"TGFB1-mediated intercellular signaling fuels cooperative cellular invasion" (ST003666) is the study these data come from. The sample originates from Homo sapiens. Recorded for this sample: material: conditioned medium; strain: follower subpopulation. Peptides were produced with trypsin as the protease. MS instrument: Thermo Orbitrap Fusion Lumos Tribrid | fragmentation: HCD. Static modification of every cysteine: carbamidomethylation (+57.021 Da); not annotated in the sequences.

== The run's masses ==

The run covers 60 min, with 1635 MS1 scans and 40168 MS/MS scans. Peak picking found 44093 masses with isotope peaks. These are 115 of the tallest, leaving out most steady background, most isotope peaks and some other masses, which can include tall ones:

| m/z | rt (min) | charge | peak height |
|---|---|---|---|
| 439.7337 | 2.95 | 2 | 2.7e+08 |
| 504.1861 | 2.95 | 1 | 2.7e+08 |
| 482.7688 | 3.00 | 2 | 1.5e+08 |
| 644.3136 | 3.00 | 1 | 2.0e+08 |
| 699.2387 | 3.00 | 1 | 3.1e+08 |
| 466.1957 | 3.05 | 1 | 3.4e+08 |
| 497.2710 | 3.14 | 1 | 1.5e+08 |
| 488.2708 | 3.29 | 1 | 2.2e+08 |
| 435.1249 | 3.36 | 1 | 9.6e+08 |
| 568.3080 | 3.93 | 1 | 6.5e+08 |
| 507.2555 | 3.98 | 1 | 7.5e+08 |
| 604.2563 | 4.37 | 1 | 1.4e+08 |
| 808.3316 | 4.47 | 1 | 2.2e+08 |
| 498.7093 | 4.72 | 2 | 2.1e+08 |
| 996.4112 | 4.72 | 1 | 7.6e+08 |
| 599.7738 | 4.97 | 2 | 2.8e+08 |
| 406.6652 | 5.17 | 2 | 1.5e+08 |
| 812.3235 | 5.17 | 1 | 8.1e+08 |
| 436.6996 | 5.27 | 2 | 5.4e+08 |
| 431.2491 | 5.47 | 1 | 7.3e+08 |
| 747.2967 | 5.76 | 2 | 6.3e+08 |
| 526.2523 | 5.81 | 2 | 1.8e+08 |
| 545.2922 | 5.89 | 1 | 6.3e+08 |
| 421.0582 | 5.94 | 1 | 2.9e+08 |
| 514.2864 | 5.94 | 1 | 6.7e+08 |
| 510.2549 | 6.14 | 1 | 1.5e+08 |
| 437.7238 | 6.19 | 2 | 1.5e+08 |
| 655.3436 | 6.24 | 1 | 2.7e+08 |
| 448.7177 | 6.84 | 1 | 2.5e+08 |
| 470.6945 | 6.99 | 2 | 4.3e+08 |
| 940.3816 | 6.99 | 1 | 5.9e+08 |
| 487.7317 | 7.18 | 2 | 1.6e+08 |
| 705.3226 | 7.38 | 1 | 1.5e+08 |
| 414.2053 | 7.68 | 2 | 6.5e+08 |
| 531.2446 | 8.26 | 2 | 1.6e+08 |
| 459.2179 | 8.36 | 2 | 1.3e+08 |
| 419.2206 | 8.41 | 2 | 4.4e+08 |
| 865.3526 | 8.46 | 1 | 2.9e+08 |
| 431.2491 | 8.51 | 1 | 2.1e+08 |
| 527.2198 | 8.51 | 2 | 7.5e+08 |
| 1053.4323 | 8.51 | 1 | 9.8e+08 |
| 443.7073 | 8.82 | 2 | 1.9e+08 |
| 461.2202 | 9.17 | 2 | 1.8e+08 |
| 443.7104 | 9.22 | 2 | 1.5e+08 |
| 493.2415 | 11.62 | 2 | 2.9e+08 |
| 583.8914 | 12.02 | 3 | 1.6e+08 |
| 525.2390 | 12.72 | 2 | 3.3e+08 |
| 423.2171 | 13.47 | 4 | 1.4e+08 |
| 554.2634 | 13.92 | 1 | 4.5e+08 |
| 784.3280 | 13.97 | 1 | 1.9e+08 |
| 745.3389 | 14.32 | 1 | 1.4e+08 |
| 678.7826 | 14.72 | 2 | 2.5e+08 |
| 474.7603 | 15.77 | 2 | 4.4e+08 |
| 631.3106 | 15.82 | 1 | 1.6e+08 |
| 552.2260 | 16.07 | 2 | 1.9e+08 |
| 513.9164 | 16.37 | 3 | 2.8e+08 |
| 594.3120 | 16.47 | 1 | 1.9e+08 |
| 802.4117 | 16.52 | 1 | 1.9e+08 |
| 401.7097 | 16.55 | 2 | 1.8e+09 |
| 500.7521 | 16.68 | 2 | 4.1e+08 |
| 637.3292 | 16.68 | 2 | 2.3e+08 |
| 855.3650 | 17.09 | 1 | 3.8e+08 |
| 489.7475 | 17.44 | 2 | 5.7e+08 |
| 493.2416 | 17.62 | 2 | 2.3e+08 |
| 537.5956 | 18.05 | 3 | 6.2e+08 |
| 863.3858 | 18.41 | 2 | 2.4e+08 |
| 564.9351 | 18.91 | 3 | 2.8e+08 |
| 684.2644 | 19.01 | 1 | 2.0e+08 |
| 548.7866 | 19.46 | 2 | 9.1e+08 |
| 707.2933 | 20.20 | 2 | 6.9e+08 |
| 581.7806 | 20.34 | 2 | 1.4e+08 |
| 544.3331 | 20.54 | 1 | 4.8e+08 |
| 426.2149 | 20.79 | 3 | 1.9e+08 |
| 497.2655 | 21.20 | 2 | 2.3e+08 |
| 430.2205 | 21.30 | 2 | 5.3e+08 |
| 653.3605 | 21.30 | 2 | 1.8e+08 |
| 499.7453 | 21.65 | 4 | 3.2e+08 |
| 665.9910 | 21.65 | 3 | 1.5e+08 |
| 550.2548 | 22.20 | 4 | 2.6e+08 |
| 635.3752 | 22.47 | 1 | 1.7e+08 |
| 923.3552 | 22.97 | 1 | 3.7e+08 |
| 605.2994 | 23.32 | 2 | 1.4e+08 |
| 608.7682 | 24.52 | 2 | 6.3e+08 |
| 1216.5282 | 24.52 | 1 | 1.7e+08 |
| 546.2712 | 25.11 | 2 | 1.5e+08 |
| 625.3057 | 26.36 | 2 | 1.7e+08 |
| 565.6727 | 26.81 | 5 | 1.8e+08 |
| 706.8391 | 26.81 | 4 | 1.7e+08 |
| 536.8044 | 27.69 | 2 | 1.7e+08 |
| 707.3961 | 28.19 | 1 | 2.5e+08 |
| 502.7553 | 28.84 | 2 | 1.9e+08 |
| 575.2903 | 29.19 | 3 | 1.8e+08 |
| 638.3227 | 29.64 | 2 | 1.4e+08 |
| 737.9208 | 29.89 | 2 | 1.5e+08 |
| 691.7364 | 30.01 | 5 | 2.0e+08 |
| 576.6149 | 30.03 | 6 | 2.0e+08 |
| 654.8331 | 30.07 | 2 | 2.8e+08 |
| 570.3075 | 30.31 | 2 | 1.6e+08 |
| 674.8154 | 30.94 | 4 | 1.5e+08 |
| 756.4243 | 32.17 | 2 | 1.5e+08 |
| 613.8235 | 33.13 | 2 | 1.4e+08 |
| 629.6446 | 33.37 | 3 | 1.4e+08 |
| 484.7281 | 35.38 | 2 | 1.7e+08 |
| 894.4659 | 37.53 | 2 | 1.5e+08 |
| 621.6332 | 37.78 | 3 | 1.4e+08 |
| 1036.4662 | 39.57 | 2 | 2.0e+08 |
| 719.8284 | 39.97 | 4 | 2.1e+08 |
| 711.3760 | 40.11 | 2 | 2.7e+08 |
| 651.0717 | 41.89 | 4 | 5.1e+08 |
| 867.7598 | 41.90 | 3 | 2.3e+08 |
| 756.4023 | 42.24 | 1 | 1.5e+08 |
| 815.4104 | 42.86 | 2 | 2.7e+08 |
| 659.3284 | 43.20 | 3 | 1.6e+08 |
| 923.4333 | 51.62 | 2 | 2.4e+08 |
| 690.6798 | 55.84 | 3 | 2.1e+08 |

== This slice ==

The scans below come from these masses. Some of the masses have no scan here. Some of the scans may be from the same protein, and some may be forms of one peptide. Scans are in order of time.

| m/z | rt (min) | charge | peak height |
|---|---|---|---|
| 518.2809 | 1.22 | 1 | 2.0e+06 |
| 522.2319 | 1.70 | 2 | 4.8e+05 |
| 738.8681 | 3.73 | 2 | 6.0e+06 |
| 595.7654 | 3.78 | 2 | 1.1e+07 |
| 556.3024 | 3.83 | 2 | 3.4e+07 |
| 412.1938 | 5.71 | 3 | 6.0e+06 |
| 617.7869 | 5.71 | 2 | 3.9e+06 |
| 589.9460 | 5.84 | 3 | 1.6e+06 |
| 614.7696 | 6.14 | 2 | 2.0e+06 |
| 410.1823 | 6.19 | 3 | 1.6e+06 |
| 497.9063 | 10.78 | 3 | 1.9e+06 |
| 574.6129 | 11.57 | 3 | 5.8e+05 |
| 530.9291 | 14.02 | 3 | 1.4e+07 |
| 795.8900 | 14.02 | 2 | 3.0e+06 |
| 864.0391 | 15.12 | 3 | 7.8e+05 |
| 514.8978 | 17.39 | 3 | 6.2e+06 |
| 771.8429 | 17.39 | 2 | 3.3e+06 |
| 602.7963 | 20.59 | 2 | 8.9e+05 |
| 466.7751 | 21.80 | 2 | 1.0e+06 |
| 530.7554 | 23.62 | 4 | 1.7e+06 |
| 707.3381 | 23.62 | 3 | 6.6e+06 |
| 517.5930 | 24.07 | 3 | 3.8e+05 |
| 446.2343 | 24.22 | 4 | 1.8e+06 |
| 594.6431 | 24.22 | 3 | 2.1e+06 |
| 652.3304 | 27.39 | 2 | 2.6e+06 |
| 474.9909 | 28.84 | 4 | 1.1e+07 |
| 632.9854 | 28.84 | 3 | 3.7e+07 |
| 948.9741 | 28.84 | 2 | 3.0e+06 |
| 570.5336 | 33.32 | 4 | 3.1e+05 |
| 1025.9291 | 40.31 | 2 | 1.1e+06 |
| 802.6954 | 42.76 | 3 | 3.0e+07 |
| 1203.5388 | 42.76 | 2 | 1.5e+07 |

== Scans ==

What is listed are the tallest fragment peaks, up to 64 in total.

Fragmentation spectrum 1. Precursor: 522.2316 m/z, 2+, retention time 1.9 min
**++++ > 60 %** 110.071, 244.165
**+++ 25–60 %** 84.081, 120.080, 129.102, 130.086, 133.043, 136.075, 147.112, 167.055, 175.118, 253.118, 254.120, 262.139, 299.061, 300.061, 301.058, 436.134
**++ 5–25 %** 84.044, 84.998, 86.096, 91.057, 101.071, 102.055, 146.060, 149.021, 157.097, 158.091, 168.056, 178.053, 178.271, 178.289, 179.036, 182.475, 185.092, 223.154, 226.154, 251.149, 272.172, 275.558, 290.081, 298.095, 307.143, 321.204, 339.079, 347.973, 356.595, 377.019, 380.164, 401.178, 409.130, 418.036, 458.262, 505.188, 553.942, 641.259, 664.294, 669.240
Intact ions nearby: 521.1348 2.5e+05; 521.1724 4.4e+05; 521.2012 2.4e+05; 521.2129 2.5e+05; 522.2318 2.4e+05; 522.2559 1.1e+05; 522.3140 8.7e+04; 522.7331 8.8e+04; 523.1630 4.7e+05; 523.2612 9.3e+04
Top hit: GGQHCEIDK - 99%
Source protein: Urokinase-type plasminogen activator (PLAU, P00749)
Explained peaks: 147.11 y1+; 262.14 y2+; 664.29 y5+; 401.18 y6++; 380.16 b4+; 669.24 b6+; 129.10 y1-H2O+; 130.09 y1-NH3+; 84.04 E-H2O immonium; 84.08 K-NH3 immonium; 86.10 L/I immonium; 101.07 Q immonium; 102.06 E immonium; 110.07 H immonium; 133.04 C(cam) immonium

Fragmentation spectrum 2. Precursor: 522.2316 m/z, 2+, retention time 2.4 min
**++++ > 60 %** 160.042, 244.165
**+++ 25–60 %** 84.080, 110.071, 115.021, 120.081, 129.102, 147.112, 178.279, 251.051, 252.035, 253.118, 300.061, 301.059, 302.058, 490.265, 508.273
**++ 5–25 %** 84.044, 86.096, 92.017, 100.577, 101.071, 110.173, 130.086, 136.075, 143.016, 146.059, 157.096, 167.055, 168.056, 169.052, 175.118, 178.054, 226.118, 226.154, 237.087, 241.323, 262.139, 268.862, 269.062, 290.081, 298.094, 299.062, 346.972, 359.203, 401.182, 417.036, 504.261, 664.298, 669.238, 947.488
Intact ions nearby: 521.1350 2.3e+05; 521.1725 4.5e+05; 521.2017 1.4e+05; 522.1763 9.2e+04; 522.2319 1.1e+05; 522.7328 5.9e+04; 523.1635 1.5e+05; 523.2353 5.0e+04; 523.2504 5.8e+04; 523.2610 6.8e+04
Same precursor as scan 1. The peaks in common include scan 1's b6+, y1+, y2+, y5+ and y6++.
Top hit: GGQHCEIDK - 90%
Source protein: Urokinase-type plasminogen activator (PLAU, P00749)
Explained peaks: 147.11 y1+; 262.14 y2+; 504.26 y4+; 664.30 y5+; 401.18 y6++; 669.24 b6+; 129.10 y1-H2O+; 130.09 y1-NH3+; 84.04 E-H2O immonium; 84.08 K-NH3 immonium; 86.10 L/I immonium; 101.07 Q immonium; 110.07 H immonium

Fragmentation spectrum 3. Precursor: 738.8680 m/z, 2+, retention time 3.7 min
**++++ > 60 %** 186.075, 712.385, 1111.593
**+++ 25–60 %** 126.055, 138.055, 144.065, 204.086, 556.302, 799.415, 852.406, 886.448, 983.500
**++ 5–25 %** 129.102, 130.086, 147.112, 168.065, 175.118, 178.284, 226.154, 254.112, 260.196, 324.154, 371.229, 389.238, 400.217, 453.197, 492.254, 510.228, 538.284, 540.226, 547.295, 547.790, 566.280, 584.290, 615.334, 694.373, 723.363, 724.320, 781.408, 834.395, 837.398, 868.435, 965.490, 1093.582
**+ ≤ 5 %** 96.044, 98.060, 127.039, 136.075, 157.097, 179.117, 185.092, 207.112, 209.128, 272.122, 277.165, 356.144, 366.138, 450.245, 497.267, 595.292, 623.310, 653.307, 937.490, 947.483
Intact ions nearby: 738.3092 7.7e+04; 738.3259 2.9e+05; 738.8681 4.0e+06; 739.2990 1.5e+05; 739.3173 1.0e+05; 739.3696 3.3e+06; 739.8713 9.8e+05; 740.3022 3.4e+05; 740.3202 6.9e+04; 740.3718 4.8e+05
Top hit: KPSSPPEELK and O-linked sugar of composition HexNAc1Hex1 (+365.132 Da), position not fixed by the fragments - 90%
Source protein: Urokinase-type plasminogen activator (PLAU, P00749)
Explained peaks: 147.11 y1+; 260.20 y2+; 389.24 y3+; 615.33 y5+; 712.39 y6+; 799.42 y7+; 886.45 y8+; 983.50 y9+; 492.25 y9++; 226.15 b2+; 400.22 b4+; 497.27 b5+; 723.36 b7+; 852.41 b8+; 965.49 b9+; 129.10 y1-H2O+; 130.09 y1-NH3+; 371.23 y3-H2O+; 694.37 y6-H2O+; 781.41 y7-H2O+; 868.44 y8-H2O+; 209.13 b2-NH3+; 834.40 b8-H2O+; 947.48 b9-H2O+; 937.49 a9+; 138.06 oxonium HexNAc fragment; 144.07 oxonium HexNAc fragment; 168.07 oxonium HexNAc-2H2O; 186.08 oxonium HexNAc-H2O; 204.09 oxonium HexNAc; 366.14 oxonium HexHexNAc; 556.30 Y0++; 1111.59 Y0+; 157.10 int PS-CO; 185.09 int PS; 254.11 int PSS-H2O; 272.12 int PSS; 324.15 int PPE; 356.14 int PEE; 453.20 int PPEE; 566.28 int PPEEL

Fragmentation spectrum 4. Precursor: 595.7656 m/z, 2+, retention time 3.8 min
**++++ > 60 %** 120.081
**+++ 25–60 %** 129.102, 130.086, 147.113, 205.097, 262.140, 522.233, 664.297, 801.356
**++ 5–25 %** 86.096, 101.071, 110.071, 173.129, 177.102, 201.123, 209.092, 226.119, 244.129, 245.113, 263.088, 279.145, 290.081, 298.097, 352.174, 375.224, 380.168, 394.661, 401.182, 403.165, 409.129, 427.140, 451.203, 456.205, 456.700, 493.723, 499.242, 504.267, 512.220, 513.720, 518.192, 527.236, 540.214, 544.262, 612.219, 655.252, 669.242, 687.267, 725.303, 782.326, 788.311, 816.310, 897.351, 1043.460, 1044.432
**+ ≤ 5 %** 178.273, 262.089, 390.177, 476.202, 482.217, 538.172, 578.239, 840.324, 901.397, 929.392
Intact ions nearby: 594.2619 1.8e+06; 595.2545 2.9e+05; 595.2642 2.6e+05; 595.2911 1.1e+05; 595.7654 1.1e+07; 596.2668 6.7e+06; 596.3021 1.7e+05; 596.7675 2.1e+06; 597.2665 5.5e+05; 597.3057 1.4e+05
Compared with scan 1, the neutral mass is about 147.07 Da heavier. Shared peaks include that scan's y1+, y2+, y5+ and y6++. Moved by the same mass: that scan's b4+ to 527.24 (b5+ here), b6+ to 816.31 (b7+ here).
Top hit: FGGQHCEIDK - 99%
Source protein: Urokinase-type plasminogen activator (PLAU, P00749)
Explained peaks: 147.11 y1+; 262.14 y2+; 375.22 y3+; 504.27 y4+; 664.30 y5+; 801.36 y6+; 401.18 y6++; 493.72 y8++; 1043.46 y9+; 522.23 y9++; 205.10 b2+; 390.18 b4+; 527.24 b5+; 687.27 b6+; 816.31 b7+; 929.39 b8+; 129.10 y1-H2O+; 130.09 y1-NH3+; 244.13 y2-H2O+; 245.11 y2-NH3+; 456.21 y7-H2O++; 456.70 y7-NH3++; 513.72 y9-NH3++; 177.10 a2+; 499.24 a5+; 788.31 a7+; 901.40 a8+; 290.08 int CE; 298.10 int HC; 380.17 int GGQH; 403.17 int CEI; 409.13 int HCE-H2O; 427.14 int HCE; 518.19 int CEID; 86.10 L/I immonium; 101.07 Q immonium; 110.07 H immonium; 120.08 F immonium

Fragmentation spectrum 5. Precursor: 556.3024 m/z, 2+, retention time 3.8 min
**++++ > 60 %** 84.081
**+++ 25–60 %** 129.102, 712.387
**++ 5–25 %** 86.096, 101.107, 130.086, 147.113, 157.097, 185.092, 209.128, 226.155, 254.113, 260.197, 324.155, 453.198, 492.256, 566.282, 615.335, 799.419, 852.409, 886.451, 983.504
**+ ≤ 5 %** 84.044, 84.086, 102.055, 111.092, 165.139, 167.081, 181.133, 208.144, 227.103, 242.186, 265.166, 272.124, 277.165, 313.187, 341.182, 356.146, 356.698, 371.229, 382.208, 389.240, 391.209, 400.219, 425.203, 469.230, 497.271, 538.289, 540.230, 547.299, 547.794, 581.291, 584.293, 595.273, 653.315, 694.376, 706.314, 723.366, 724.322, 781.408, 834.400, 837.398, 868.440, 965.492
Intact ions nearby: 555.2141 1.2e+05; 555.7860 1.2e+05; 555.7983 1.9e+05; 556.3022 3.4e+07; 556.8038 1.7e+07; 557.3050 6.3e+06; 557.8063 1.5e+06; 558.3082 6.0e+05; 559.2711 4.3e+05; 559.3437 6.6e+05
Top hit: KPSSPPEELK - 99%
Source protein: Urokinase-type plasminogen activator (PLAU, P00749)
Explained peaks: 147.11 y1+; 260.20 y2+; 389.24 y3+; 615.34 y5+; 712.39 y6+; 356.70 y6++; 799.42 y7+; 886.45 y8+; 983.50 y9+; 492.26 y9++; 226.16 b2+; 313.19 b3+; 400.22 b4+; 497.27 b5+; 723.37 b7+; 852.41 b8+; 965.49 b9+; 129.10 y1-H2O+; 130.09 y1-NH3+; 242.19 y2-H2O+; 371.23 y3-H2O+; 694.38 y6-H2O+; 781.41 y7-H2O+; 391.21 y7-H2O++; 868.44 y8-H2O+; 208.14 b2-H2O+; 209.13 b2-NH3+; 382.21 b4-H2O+; 834.40 b8-H2O+; 101.11 a1+; 547.30 precursor-H2O++; 547.79 precursor-NH3++; 157.10 int PS-CO; 167.08 int PS-H2O; 185.09 int PS; 227.10 int PE; 254.11 int PSS-H2O; 272.12 int PSS; 324.16 int PPE; 356.15 int PEE; 453.20 int PPEE; 469.23 int PEEL; 566.28 int PPEEL; 595.27 int PSSPPE; 84.04 E-H2O immonium; 84.08 K-NH3 immonium; 86.10 L/I immonium; 102.06 E immonium

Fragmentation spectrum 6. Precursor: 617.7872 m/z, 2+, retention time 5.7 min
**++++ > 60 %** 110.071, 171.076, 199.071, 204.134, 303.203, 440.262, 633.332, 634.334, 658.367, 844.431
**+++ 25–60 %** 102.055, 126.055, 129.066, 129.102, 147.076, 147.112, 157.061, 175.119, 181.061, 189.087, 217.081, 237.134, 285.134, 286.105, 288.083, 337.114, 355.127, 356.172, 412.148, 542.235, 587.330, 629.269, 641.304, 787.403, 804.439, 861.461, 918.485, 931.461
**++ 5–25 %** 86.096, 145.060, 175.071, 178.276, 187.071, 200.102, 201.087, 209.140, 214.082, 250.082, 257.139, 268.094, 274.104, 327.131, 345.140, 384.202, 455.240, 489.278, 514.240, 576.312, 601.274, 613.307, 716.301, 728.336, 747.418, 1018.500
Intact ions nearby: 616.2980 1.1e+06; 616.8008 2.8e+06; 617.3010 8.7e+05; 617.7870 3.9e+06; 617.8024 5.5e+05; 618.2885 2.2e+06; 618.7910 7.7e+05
Top hit: ESSSGEAFHVGK - 99%
Source protein: Alpha-2-HS-glycoprotein (AHSG, P12763, Bos taurus), a common contaminant
Explained peaks: 147.11 y1+; 204.13 y2+; 303.20 y3+; 440.26 y4+; 587.33 y5+; 658.37 y6+; 787.40 y7+; 844.43 y8+; 931.46 y9+; 1018.50 y10+; 217.08 b2+; 129.10 y1-H2O+; 199.07 b2-H2O+; 286.11 b3-H2O+; 102.06 a1+; 189.09 a2+; 274.10 int SGE; 345.14 int SGEA; 356.17 int AFH; 384.20 int FHV; 455.24 int AFHV; 110.07 H immonium

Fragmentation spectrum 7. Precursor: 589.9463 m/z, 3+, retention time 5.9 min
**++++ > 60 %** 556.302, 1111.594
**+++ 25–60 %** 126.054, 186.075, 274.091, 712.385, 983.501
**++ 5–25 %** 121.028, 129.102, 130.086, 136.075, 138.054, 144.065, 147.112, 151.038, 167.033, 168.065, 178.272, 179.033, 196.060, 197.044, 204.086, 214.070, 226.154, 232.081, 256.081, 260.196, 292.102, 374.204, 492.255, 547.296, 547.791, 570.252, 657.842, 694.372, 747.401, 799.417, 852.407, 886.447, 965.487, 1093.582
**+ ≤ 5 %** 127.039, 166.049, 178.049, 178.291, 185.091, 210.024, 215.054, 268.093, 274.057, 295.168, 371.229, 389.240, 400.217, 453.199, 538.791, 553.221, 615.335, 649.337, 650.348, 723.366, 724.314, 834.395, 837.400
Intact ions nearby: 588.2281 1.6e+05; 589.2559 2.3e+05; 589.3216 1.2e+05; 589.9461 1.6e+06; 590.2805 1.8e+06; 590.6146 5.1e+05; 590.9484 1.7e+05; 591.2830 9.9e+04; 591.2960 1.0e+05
Top hit: KPSSPPEELK, carrying O-linked sugar of composition HexNAc1Hex1NeuAc1 (+656.228 Da) at an undetermined site - 90%
Source protein: Urokinase-type plasminogen activator (PLAU, P00749)
Explained peaks: 147.11 y1+; 260.20 y2+; 389.24 y3+; 615.34 y5+; 712.39 y6+; 799.42 y7+; 886.45 y8+; 983.50 y9+; 492.26 y9++; 226.15 b2+; 400.22 b4+; 723.37 b7+; 852.41 b8+; 965.49 b9+; 129.10 y1-H2O+; 130.09 y1-NH3+; 371.23 y3-H2O+; 694.37 y6-H2O+; 834.40 b8-H2O+; 138.05 oxonium HexNAc fragment; 144.07 oxonium HexNAc fragment; 168.07 oxonium HexNAc-2H2O; 186.08 oxonium HexNAc-H2O; 204.09 oxonium HexNAc; 274.09 oxonium NeuAc-H2O; 292.10 oxonium NeuAc; 556.30 Y0++; 657.84 Y1++; 1111.59 Y0+; 185.09 int PS; 453.20 int PPEE

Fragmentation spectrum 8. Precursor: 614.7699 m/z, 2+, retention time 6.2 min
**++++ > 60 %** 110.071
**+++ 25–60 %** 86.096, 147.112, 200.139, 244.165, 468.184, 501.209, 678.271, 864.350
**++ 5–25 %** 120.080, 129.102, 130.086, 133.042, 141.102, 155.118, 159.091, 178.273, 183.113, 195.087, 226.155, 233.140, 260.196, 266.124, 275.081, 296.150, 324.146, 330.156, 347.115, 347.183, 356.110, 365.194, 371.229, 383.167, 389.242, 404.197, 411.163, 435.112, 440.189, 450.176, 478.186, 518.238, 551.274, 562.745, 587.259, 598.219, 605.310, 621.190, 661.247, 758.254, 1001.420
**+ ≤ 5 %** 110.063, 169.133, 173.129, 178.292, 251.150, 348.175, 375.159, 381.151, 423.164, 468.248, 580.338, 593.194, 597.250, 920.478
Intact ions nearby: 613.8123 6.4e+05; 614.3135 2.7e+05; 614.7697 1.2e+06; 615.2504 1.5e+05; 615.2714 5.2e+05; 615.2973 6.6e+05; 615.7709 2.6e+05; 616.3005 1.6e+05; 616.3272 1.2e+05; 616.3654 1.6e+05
Top hit: NIHWCNCPK - 99%
Source protein: Urokinase-type plasminogen activator (PLAU, P00749)
Explained peaks: 147.11 y1+; 244.17 y2+; 404.20 y3+; 518.24 y4+; 678.27 y5+; 864.35 y6+; 501.21 y7++; 365.19 b3+; 551.27 b4+; 129.10 y1-H2O+; 130.09 y1-NH3+; 226.16 y2-H2O+; 661.25 y5-NH3+; 347.18 b3-H2O+; 200.14 a2+; 251.15 int IH; 275.08 int CN; 296.15 int HW-CO; 324.15 int HW; 347.12 int WC; 435.11 int CNC; 598.22 int HWCN; 621.19 int WCNC; 86.10 L/I immonium; 110.07 H immonium; 133.04 C(cam) immonium; 159.09 W immonium

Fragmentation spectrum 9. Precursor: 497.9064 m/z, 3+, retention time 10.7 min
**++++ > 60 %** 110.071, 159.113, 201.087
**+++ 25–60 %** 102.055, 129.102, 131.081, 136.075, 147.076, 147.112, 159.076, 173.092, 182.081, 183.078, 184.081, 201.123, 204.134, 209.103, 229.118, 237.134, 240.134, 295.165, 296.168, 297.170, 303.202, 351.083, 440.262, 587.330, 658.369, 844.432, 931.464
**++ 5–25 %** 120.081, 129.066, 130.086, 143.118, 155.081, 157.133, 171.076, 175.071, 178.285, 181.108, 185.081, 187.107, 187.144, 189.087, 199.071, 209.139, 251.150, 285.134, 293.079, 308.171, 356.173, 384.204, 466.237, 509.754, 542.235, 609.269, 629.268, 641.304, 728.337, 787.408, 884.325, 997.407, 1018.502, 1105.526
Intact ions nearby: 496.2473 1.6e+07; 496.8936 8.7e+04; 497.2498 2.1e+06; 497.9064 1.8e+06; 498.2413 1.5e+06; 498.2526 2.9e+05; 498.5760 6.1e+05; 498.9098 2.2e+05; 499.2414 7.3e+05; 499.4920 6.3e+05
Against scan 6, this peptide measures about 257.14 Da heavier. Shared peaks include scan 6's y3+, y4+, y5+, y6+, y7+, y8+, y9+ and y10+.
Top hit: ASVESSSGEAFHVGK - 99%
Source protein: Alpha-2-HS-glycoprotein (AHSG, P12763, Bos taurus), a common contaminant
Explained peaks: 147.11 y1+; 204.13 y2+; 303.20 y3+; 440.26 y4+; 587.33 y5+; 658.37 y6+; 787.41 y7+; 844.43 y8+; 931.46 y9+; 466.24 y9++; 1018.50 y10+; 509.75 y10++; 1105.53 y11+; 159.08 b2+; 129.10 y1-H2O+; 130.09 y1-NH3+; 187.11 y2-NH3+; 609.27 y12-NH3++; 240.13 b3-H2O+; 131.08 a2+; 356.17 int AFH; 384.20 int FHV; 102.06 E immonium; 110.07 H immonium; 120.08 F immonium

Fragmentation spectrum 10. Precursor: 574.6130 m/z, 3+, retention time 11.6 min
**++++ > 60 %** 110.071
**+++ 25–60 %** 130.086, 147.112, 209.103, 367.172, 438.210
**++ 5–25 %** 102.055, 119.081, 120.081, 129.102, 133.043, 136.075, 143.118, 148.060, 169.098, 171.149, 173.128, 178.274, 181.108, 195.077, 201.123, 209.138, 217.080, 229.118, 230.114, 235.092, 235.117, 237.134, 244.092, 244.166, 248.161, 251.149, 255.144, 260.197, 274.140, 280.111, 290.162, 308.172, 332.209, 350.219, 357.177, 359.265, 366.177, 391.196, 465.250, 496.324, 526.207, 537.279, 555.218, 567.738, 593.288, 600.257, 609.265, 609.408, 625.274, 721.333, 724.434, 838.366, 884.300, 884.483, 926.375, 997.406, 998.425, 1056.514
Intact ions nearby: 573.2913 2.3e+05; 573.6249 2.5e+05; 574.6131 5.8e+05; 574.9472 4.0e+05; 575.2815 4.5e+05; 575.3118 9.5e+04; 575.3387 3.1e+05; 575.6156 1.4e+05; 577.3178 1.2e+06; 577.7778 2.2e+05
Top hit: TQHAVEGDCDIHVLK - 99%
Source protein: Alpha-2-HS-glycoprotein (AHSG, P12763, Bos taurus), a common contaminant
Explained peaks: 147.11 y1+; 260.20 y2+; 359.27 y3+; 496.32 y4+; 609.41 y5+; 724.43 y6+; 1056.51 y9+; 593.29 y10++; 230.11 b2+; 367.17 b3+; 438.21 b4+; 537.28 b5+; 838.37 b8+; 129.10 y1-H2O+; 130.09 y1-NH3+; 308.17 int HAV; 350.22 int IHV; 357.18 int AVEG; 366.18 int DIH; 526.21 int CDIH; 102.06 E immonium; 110.07 H immonium; 133.04 C(cam) immonium

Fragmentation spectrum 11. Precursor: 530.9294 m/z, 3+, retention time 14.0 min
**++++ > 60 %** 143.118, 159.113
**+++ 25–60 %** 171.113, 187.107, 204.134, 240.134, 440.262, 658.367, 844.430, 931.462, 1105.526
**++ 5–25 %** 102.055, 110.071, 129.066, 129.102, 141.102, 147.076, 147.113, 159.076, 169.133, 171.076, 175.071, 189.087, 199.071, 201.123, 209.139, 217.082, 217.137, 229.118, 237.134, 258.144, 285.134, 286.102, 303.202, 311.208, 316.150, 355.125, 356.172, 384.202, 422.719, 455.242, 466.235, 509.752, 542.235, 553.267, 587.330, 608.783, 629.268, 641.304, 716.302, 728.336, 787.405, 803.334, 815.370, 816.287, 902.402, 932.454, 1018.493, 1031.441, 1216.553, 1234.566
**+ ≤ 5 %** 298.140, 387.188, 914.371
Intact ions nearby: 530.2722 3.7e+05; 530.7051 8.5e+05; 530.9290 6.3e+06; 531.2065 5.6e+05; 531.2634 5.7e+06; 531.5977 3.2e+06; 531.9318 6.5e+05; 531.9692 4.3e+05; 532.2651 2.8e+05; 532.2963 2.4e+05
Against scan 9, this peptide measures about 99.07 Da heavier. The peaks in common include scan 9's y6+, y7+, y8+, y9+, y9++, y10+, y10++ and y11+. Moved by the same mass: that scan's b2+ to 258.14 (b3+ here).
Top hit: VASVESSSGEAFHVGK - 99%
Source protein: Alpha-2-HS-glycoprotein (AHSG, P12763, Bos taurus), a common contaminant
Explained peaks: 147.11 y1+; 204.13 y2+; 303.20 y3+; 440.26 y4+; 587.33 y5+; 658.37 y6+; 787.41 y7+; 844.43 y8+; 422.72 y8++; 931.46 y9+; 466.24 y9++; 1018.49 y10+; 509.75 y10++; 1105.53 y11+; 553.27 y11++; 1234.57 y12+; 171.11 b2+; 258.14 b3+; 129.10 y1-H2O+; 187.11 y2-NH3+; 1216.55 y12-H2O+; 608.78 y12-H2O++; 240.13 b3-H2O+; 143.12 a2+; 147.08 int SS-CO; 159.08 int AS; 175.07 int SS; 189.09 int ES-CO; 199.07 int ES-H2O; 201.12 int VE-CO; 209.14 int HV-CO; 217.08 int ES; 229.12 int VE; 237.13 int HV; 285.13 int FH; 298.14 int SVE-H2O; 316.15 int SVE; 356.17 int AFH; 384.20 int FHV; 387.19 int ASVE; 455.24 int AFHV; 102.06 E immonium; 110.07 H immonium

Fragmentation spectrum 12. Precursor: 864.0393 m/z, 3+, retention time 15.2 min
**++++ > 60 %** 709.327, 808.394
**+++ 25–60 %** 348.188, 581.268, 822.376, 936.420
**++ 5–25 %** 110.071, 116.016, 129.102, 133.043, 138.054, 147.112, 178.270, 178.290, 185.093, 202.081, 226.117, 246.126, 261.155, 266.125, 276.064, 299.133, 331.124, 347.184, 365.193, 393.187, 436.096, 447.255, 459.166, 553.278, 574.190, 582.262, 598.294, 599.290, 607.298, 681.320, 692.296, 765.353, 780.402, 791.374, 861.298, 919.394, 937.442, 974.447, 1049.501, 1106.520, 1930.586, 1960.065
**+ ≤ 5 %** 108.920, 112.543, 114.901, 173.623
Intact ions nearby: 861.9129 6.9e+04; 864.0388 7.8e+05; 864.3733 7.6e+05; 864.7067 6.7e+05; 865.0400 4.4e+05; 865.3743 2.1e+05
Top hit: SNELHQVPSNCDCLNGGTCVSNK - 99%
Source protein: Urokinase-type plasminogen activator (PLAU, P00749)
Explained peaks: 147.11 y1+; 261.16 y2+; 348.19 y3+; 447.26 y4+; 765.35 y7+; 822.38 y8+; 936.42 y9+; 1049.50 y10+; 202.08 b2+; 331.12 b3+; 581.27 b5+; 709.33 b6+; 808.39 b7+; 1106.52 b10+; 129.10 y1-H2O+; 919.39 y9-NH3+; 692.30 b6-NH3+; 791.37 b7-NH3+; 780.40 a7+; 185.09 int PS; 266.13 int HQ; 276.06 int CD; 299.13 int PSN; 365.19 int HQV; 436.10 int CDC; 459.17 int PSNC; 574.19 int PSNCD; 110.07 H immonium; 133.04 C(cam) immonium

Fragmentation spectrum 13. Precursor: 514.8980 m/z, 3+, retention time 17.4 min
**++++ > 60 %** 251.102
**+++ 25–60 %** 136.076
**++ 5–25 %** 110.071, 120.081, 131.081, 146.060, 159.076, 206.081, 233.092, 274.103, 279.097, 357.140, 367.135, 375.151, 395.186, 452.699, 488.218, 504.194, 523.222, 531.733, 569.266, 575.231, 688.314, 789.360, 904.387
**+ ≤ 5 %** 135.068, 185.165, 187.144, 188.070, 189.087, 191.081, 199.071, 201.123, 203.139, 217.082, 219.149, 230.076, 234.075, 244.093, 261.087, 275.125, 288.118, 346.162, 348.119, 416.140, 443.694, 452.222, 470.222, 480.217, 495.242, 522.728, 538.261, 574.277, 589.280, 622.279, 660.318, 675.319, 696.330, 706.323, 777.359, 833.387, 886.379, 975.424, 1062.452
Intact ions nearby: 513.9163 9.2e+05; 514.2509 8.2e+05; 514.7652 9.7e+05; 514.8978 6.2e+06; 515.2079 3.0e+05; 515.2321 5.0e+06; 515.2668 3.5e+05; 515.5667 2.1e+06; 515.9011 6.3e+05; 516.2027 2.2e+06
Top hit: DYSADTLAHHNDIA - 90%
Source protein: Urokinase-type plasminogen activator (PLAU, P00749)
Explained peaks: 203.14 y2+; 569.27 y5+; 706.32 y6+; 777.36 y7+; 589.28 y11++; 279.10 b2+; 688.31 y6-H2O+; 261.09 b2-H2O+; 348.12 b3-H2O+; 251.10 a2+; 274.10 int SAD; 288.12 int ADT; 346.16 int AHH; 367.14 int HND; 375.15 int SADT; 480.22 int HNDI; 504.19 int HHND; 110.07 H immonium; 136.08 Y immonium

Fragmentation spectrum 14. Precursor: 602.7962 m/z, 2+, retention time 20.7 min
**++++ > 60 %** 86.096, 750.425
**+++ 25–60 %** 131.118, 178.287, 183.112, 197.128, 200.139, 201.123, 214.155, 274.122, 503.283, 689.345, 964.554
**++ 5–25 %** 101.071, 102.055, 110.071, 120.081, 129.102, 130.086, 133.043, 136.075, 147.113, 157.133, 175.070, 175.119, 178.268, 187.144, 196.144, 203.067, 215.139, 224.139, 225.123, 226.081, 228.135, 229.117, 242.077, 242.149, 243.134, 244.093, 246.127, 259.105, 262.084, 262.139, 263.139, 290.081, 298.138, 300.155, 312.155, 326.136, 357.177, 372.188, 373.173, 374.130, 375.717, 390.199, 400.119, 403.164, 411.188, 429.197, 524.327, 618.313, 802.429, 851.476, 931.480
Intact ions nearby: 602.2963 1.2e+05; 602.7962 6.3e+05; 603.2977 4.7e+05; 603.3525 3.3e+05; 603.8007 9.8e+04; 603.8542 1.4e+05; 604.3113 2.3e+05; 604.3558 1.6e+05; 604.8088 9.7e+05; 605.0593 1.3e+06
Top hit: LCELADLQDK - 99%
Source protein: T-complex protein 1 subunit alpha (TCP1, P17987)
Explained peaks: 147.11 y1+; 262.14 y2+; 390.20 y3+; 503.28 y4+; 618.31 y5+; 689.35 y6+; 802.43 y7+; 931.48 y8+; 274.12 b2+; 403.16 b3+; 129.10 y1-H2O+; 130.09 y1-NH3+; 372.19 y3-H2O+; 373.17 y3-NH3+; 246.13 a2+; 300.16 int LAD; 357.18 int DLQ; 429.20 int ELAD; 86.10 L/I immonium; 101.07 Q immonium; 102.06 E immonium; 133.04 C(cam) immonium

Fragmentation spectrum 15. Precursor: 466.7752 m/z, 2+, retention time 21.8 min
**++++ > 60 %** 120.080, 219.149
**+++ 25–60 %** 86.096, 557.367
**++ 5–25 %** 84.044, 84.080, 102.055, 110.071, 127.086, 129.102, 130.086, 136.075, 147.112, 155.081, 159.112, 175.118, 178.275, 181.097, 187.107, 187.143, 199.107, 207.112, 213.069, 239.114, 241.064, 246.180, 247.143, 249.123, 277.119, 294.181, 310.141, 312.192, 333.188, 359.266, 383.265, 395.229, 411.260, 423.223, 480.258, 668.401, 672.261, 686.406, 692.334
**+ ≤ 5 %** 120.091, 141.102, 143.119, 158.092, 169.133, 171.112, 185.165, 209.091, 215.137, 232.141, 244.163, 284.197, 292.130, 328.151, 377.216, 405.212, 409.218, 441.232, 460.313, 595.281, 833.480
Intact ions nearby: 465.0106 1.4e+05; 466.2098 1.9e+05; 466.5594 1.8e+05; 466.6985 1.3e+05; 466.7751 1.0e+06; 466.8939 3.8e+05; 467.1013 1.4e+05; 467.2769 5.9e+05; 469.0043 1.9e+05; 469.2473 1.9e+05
Top hit: VFEPTIVK - 99%
Source protein: T-complex protein 1 subunit alpha (TCP1, P17987)
Explained peaks: 147.11 y1+; 246.18 y2+; 359.27 y3+; 460.31 y4+; 557.37 y5+; 686.41 y6+; 833.48 y7+; 247.14 b2+; 129.10 y1-H2O+; 130.09 y1-NH3+; 668.40 y6-H2O+; 219.15 a2+; 171.11 int PT-CO; 181.10 int PT-H2O; 187.14 int TI-CO; 199.11 int PT; 215.14 int TI; 249.12 int FE-CO; 277.12 int FE; 294.18 int PTI-H2O; 310.14 int EPT-H2O; 312.19 int PTI; 328.15 int EPT; 411.26 int PTIV; 441.23 int EPTI; 84.04 E-H2O immonium; 84.08 K-NH3 immonium; 86.10 L/I immonium; 102.06 E immonium; 120.08 F immonium

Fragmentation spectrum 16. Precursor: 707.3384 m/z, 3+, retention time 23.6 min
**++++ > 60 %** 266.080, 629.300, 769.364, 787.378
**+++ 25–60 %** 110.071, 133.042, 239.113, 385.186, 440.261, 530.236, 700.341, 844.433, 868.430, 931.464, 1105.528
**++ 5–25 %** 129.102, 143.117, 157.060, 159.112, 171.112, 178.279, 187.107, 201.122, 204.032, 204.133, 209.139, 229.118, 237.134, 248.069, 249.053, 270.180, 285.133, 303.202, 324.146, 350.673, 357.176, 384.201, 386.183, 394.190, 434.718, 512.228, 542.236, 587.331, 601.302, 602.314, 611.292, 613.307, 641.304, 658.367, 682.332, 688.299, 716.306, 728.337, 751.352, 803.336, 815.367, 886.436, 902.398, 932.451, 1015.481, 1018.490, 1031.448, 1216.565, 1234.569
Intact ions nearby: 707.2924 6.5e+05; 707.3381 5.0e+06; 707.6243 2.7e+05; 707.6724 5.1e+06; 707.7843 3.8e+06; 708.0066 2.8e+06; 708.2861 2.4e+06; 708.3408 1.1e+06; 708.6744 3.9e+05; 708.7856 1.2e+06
Relative to scan 11, this peptide measures about 529.23 Da heavier. The peaks in common include scan 11's y4+, y5+, y6+, y8+, y9+, y10+, y11+ and y12+. Shifted by that mass: that scan's b2+ to 700.34 (b7+ here), b3+ to 787.38 (b8+ here).
Top hit: HTFSGVASVESSSGEAFHVGK - 99%
Source protein: Alpha-2-HS-glycoprotein (AHSG, P12763, Bos taurus), a common contaminant
Explained peaks: 204.13 y2+; 303.20 y3+; 440.26 y4+; 587.33 y5+; 658.37 y6+; 844.43 y8+; 931.46 y9+; 1018.49 y10+; 1105.53 y11+; 1234.57 y12+; 239.11 b2+; 386.18 b3+; 530.24 b5+; 629.30 b6+; 700.34 b7+; 350.67 b7++; 787.38 b8+; 394.19 b8++; 886.44 b9+; 1015.48 b10+; 129.10 y1-H2O+; 187.11 y2-NH3+; 1216.57 y12-H2O+; 932.45 y19-H2O++; 512.23 b5-H2O+; 611.29 b6-H2O+; 682.33 b7-H2O+; 769.36 b8-H2O+; 385.19 b8-H2O++; 868.43 b9-H2O+; 434.72 b9-H2O++; 143.12 int VA-CO; 171.11 int VA; 201.12 int VE-CO; 209.14 int HV-CO; 229.12 int VE; 237.13 int HV; 285.13 int FH; 384.20 int FHV; 110.07 H immonium

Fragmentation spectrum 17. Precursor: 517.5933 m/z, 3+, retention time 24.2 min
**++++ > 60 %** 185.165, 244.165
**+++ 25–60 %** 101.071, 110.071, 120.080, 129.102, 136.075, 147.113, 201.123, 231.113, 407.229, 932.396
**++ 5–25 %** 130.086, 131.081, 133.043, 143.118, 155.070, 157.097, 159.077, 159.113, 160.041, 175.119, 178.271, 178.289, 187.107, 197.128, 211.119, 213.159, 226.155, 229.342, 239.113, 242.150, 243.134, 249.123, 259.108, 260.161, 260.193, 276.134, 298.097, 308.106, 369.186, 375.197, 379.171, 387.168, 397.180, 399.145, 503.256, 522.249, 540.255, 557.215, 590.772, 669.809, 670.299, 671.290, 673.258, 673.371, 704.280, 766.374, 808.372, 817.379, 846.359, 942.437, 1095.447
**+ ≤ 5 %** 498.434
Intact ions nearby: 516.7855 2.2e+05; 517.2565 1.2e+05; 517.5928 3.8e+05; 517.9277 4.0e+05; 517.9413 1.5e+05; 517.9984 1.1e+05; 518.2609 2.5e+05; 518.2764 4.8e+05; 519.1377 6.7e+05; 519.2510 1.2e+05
Top hit: VISATHCFIDYPK - 99%
Source protein: Urokinase-type plasminogen activator (PLAU, P00749)
Explained peaks: 147.11 y1+; 244.17 y2+; 407.23 y3+; 942.44 y7+; 540.26 y8++; 590.77 y9++; 669.81 y11++; 213.16 b2+; 129.10 y1-H2O+; 130.09 y1-NH3+; 226.16 y2-H2O+; 185.17 a2+; 131.08 int SA-CO; 159.08 int SA; 201.12 int IS; 211.12 int TH-CO; 239.11 int TH; 298.10 int HC; 308.11 int CF; 397.18 int SATH; 399.15 int THC; 110.07 H immonium; 120.08 F immonium; 133.04 C(cam) immonium; 136.08 Y immonium

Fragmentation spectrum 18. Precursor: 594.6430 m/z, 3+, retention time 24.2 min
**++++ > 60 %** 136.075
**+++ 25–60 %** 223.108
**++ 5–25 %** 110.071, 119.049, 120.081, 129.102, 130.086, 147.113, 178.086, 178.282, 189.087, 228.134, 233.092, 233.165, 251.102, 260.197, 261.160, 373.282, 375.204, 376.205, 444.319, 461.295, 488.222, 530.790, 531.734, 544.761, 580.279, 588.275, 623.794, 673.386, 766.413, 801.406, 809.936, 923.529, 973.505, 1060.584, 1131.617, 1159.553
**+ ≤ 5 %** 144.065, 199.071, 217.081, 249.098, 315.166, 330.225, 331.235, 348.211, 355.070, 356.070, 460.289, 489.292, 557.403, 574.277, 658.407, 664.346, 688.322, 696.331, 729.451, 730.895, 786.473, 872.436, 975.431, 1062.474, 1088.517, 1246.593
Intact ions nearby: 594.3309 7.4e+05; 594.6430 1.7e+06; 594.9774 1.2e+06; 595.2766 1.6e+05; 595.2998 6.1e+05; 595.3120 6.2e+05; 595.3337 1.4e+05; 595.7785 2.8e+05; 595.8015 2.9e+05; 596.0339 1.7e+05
Top hit: YSADTLAHHNDIALLK - 99%
Source protein: Urokinase-type plasminogen activator (PLAU, P00749)
Explained peaks: 147.11 y1+; 260.20 y2+; 373.28 y3+; 444.32 y4+; 557.40 y5+; 786.47 y7+; 923.53 y8+; 1060.58 y9+; 530.79 y9++; 1131.62 y10+; 673.39 y12++; 730.90 y13++; 766.41 y14++; 809.94 y15++; 251.10 b2+; 129.10 y1-H2O+; 130.09 y1-NH3+; 801.41 y15-NH3++; 233.09 b2-H2O+; 696.33 b13-H2O++; 223.11 a2+; 189.09 int DT-CO; 199.07 int DT-H2O; 217.08 int DT; 110.07 H immonium; 136.08 Y immonium

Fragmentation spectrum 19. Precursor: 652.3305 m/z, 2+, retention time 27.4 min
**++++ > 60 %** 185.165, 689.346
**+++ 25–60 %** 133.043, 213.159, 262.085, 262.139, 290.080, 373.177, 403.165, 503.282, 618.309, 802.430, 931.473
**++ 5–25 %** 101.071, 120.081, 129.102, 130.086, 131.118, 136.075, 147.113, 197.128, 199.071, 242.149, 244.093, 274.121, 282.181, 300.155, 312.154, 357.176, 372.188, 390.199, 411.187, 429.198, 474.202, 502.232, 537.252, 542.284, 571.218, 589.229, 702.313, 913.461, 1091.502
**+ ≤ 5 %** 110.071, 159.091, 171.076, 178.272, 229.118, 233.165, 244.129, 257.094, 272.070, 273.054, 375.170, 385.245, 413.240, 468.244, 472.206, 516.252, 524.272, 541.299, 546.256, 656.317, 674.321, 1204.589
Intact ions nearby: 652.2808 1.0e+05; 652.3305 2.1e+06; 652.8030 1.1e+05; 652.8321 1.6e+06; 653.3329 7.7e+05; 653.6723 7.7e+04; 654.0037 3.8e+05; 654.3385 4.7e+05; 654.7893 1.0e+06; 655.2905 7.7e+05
Relative to scan 14, the neutral mass is about 99.07 Da heavier. The peaks in common include that scan's y1+, y2+, y3+, y4+, y5+, y6+, y7+ and y8+. Moved by the same mass: that scan's b3+ to 502.23 (b4+ here).
Top hit: VLCELADLQDK - 99%
Source protein: T-complex protein 1 subunit alpha (TCP1, P17987)
Explained peaks: 147.11 y1+; 262.14 y2+; 390.20 y3+; 503.28 y4+; 618.31 y5+; 689.35 y6+; 802.43 y7+; 931.47 y8+; 1091.50 y9+; 546.26 y9++; 1204.59 y10+; 213.16 b2+; 502.23 b4+; 129.10 y1-H2O+; 130.09 y1-NH3+; 244.13 y2-H2O+; 372.19 y3-H2O+; 913.46 y8-H2O+; 537.25 y9-H2O++; 185.17 a2+; 229.12 int DL; 242.15 int LQ; 244.09 int QD; 262.09 int CE-CO; 272.07 int CE-H2O; 274.12 int LC; 290.08 int CE; 300.16 int LAD; 357.18 int DLQ; 403.17 int LCE; 413.24 int LADL; 429.20 int ELAD; 472.21 int DLQD; 474.20 int CELA; 516.25 int LCEL; 101.07 Q immonium; 133.04 C(cam) immonium

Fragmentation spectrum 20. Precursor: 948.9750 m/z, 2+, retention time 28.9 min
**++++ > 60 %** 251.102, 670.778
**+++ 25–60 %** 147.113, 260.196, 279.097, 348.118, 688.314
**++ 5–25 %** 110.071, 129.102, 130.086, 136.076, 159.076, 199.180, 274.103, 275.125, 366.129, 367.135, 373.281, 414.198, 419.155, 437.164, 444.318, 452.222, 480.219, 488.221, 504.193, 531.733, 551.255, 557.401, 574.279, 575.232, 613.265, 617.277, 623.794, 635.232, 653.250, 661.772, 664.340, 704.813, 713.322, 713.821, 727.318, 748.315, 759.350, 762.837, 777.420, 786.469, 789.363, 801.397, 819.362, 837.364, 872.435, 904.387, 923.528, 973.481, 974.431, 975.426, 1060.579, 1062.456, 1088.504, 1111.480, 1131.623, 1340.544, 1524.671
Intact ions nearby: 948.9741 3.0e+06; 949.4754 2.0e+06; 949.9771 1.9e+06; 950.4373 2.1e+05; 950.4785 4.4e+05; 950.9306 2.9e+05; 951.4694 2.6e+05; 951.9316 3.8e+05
Relative to scan 18, the neutral mass is about 115.03 Da heavier. Recurring here: scan 18's y2+, y3+, y4+, y5+, y7+, y8+, y9+ and y10+. Moved by the same mass: scan 18's b2+ to 366.13 (b3+ here).
Top hit: DYSADTLAHHNDIALLK - 99%
Source protein: Urokinase-type plasminogen activator (PLAU, P00749)
Explained peaks: 147.11 y1+; 260.20 y2+; 373.28 y3+; 444.32 y4+; 557.40 y5+; 786.47 y7+; 923.53 y8+; 1060.58 y9+; 1131.62 y10+; 279.10 b2+; 366.13 b3+; 437.16 b4+; 837.36 b8+; 1111.48 b10+; 613.27 b11++; 1340.54 b12+; 670.78 b12++; 727.32 b13++; 1524.67 b14+; 762.84 b14++; 129.10 y1-H2O+; 130.09 y1-NH3+; 348.12 b3-H2O+; 419.16 b4-H2O+; 635.23 b6-H2O+; 748.32 b7-H2O+; 661.77 b12-H2O++; 251.10 a2+; 159.08 int SA; 274.10 int SAD; 275.13 int HH; 367.14 int HND; 414.20 int NDIA; 480.22 int HNDI; 504.19 int HHND; 110.07 H immonium; 136.08 Y immonium

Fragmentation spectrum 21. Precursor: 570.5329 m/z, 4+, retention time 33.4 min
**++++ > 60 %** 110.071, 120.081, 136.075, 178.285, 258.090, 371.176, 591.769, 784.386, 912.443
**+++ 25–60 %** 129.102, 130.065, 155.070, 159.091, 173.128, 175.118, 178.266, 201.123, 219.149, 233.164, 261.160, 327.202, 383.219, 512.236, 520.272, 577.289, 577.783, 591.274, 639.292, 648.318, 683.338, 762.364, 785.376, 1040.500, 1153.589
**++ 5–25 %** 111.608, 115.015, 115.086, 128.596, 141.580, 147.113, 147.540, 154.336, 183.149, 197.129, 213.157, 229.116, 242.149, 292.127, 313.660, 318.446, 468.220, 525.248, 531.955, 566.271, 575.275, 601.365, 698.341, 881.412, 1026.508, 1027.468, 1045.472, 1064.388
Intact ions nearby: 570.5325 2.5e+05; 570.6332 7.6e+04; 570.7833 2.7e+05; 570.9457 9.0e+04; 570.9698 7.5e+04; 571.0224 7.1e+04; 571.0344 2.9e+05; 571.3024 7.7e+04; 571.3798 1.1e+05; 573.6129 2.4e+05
Top hit: PCLPWNSATVLQQTYHAHR - 99%
Source protein: Urokinase-type plasminogen activator (PLAU, P00749)
Explained peaks: 175.12 y1+; 383.22 y3+; 520.27 y4+; 683.34 y5+; 784.39 y6+; 912.44 y7+; 1040.50 y8+; 1153.59 y9+; 577.29 y9++; 258.09 b2+; 371.18 b3+; 468.22 b4+; 1027.47 b9+; 512.24 y8-NH3++; 566.27 precursor-NH3++++; 110.07 H immonium; 136.08 Y immonium; 159.09 W immonium

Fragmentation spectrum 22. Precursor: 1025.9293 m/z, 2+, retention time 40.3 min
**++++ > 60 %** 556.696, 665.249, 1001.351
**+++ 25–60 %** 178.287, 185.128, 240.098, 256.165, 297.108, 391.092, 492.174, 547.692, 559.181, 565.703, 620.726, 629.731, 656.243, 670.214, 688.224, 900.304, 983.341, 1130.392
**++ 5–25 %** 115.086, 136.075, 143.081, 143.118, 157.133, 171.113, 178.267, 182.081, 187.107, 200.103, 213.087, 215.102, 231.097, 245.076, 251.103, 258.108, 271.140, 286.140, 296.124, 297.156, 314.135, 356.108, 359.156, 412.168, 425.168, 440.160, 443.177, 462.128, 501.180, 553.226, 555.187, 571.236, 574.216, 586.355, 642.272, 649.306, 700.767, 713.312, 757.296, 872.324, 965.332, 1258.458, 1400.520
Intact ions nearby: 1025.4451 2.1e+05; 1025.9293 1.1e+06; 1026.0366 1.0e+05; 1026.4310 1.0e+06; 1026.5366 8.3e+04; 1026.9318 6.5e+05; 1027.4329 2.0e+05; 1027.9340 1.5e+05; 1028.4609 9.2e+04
Top hit: EPACDDPDTEQAALAAVDY - 90%
Source protein: Alpha-2-HS-glycoprotein (AHSG, P12763, Bos taurus), a common contaminant
Explained peaks: 182.08 y1+; 297.11 y2+; 688.22 b6+; 900.30 b8+; 1001.35 b9+; 1130.39 b10+; 1258.46 b11+; 1400.52 b13+; 440.16 b4-H2O+; 555.19 b5-H2O+; 670.21 b6-H2O+; 983.34 b9-H2O+; 256.17 int AAL; 271.14 int QAA; 286.14 int AVD; 296.12 int PDT-H2O; 314.14 int PDT; 359.16 int TEQ; 391.09 int CDD; 443.18 int PDTE; 462.13 int ACDD; 559.18 int PACDD; 571.24 int PDTEQ; 642.27 int PDTEQA; 136.08 Y immonium

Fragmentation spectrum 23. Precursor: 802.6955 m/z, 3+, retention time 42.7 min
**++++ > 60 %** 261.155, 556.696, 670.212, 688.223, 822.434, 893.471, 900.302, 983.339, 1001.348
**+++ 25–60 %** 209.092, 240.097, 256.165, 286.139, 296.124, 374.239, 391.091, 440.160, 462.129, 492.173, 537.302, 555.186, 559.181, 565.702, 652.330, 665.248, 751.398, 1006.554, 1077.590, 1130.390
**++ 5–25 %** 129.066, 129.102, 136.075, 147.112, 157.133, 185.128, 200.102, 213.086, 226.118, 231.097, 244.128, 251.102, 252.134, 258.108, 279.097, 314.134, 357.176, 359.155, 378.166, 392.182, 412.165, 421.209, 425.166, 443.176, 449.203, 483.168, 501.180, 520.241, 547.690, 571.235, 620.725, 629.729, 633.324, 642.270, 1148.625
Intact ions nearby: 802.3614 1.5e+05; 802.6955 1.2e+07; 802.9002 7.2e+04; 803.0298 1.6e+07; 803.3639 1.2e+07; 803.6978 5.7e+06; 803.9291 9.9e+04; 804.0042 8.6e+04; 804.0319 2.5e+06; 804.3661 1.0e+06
Against scan 22, this peptide measures about 355.22 Da heavier. The peaks in common include that scan's b6+, b8+, b9+ and b10+. Moved by the same mass: that scan's y1+ to 537.30 (y4+ here), y2+ to 652.33 (y5+ here).
Top hit: EPACDDPDTEQAALAAVDYINK - 95%
Source protein: Alpha-2-HS-glycoprotein (AHSG, P12763, Bos taurus), a common contaminant
Explained peaks: 147.11 y1+; 261.16 y2+; 374.24 y3+; 537.30 y4+; 652.33 y5+; 751.40 y6+; 822.43 y7+; 893.47 y8+; 1006.55 y9+; 1077.59 y10+; 1148.63 y11+; 688.22 b6+; 900.30 b8+; 1001.35 b9+; 1130.39 b10+; 129.10 y1-H2O+; 244.13 y2-NH3+; 209.09 b2-H2O+; 440.16 b4-H2O+; 555.19 b5-H2O+; 670.21 b6-H2O+; 983.34 b9-H2O+; 157.13 int AL-CO; 185.13 int AL; 200.10 int QA; 213.09 int DP; 231.10 int TE; 240.10 int EQ-H2O; 251.10 int DY-CO; 256.17 int AAL; 258.11 int EQ; 279.10 int DY; 286.14 int AVD; 296.12 int PDT-H2O; 314.13 int PDT; 357.18 int AAVD; 359.16 int TEQ; 378.17 int VDY; 391.09 int CDD; 392.18 int DYI; 443.18 int PDTE; 449.20 int AVDY; 462.13 int ACDD; 559.18 int PACDD; 571.24 int PDTEQ; 642.27 int PDTEQA; 136.08 Y immonium

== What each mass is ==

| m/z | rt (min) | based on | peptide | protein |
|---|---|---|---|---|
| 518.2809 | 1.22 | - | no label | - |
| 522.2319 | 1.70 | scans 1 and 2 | GGQHCEIDK | PLAU |
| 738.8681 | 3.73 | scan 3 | KPSSPPEELK with O-linked sugar of composition HexNAc1Hex1 (+365.132 Da); the site is not settled | PLAU |
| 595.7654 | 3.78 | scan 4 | FGGQHCEIDK | PLAU |
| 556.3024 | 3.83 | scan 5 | KPSSPPEELK | PLAU |
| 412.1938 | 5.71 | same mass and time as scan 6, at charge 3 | ESSSGEAFHVGK | AHSG of Bos taurus, a contaminant |
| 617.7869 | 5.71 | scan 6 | ESSSGEAFHVGK | AHSG of Bos taurus, a contaminant |
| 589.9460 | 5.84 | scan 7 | KPSSPPEELK, carrying O-linked sugar of composition HexNAc1Hex1NeuAc1 (+656.228 Da) at an undetermined site | PLAU |
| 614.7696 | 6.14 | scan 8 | NIHWCNCPK | PLAU |
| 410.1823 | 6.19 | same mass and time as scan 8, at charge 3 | NIHWCNCPK | PLAU |
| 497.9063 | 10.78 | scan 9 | ASVESSSGEAFHVGK | AHSG of Bos taurus, a contaminant |
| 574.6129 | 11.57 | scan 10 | TQHAVEGDCDIHVLK | AHSG of Bos taurus, a contaminant |
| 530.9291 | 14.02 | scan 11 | VASVESSSGEAFHVGK | AHSG of Bos taurus, a contaminant |
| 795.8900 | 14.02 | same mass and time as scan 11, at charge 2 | VASVESSSGEAFHVGK | AHSG of Bos taurus, a contaminant |
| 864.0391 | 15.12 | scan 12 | SNELHQVPSNCDCLNGGTCVSNK | PLAU |
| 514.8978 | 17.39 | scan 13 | DYSADTLAHHNDIA | PLAU |
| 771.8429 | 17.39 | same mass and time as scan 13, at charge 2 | DYSADTLAHHNDIA | PLAU |
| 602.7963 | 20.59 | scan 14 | LCELADLQDK | TCP1 |
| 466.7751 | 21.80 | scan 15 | VFEPTIVK | TCP1 |
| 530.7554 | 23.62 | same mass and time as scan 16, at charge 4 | HTFSGVASVESSSGEAFHVGK | AHSG of Bos taurus, a contaminant |
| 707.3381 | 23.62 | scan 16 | HTFSGVASVESSSGEAFHVGK | AHSG of Bos taurus, a contaminant |
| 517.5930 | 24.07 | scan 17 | VISATHCFIDYPK | PLAU |
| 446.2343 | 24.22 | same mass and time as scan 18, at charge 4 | YSADTLAHHNDIALLK | PLAU |
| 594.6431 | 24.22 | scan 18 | YSADTLAHHNDIALLK | PLAU |
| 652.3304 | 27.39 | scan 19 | VLCELADLQDK | TCP1 |
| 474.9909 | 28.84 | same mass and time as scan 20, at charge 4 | DYSADTLAHHNDIALLK | PLAU |
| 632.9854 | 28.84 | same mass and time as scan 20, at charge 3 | DYSADTLAHHNDIALLK | PLAU |
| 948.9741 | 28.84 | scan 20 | DYSADTLAHHNDIALLK | PLAU |
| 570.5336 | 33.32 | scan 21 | PCLPWNSATVLQQTYHAHR | PLAU |
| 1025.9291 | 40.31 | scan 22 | EPACDDPDTEQAALAAVDY | AHSG of Bos taurus, a contaminant |
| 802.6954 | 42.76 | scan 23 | EPACDDPDTEQAALAAVDYINK | AHSG of Bos taurus, a contaminant |
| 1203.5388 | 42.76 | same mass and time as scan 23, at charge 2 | EPACDDPDTEQAALAAVDYINK | AHSG of Bos taurus, a contaminant |

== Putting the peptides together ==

- Scans 1, 2, 3, 4, 5, 7, 8, 12, 13, 17, 18, 20 and 21: 10 peptides of Urokinase-type plasminogen activator (PLAU, P00749). These scans cover residues 21-43, 47-55, 57-66, 90-108, 156-165, 219-231 and 264-280 of its 431 residues.
- Scans 6, 9, 10, 11, 16, 22 and 23: 7 peptides of Alpha-2-HS-glycoprotein (AHSG, P12763, Bos taurus), a common contaminant. These scans cover residues 29-50, 106-120 and 313-333 of its 359 residues.
- Scans 14, 15 and 19: 3 peptides of T-complex protein 1 subunit alpha (TCP1, P17987). These scans cover residues 74-84 and 503-510 of its 556 residues.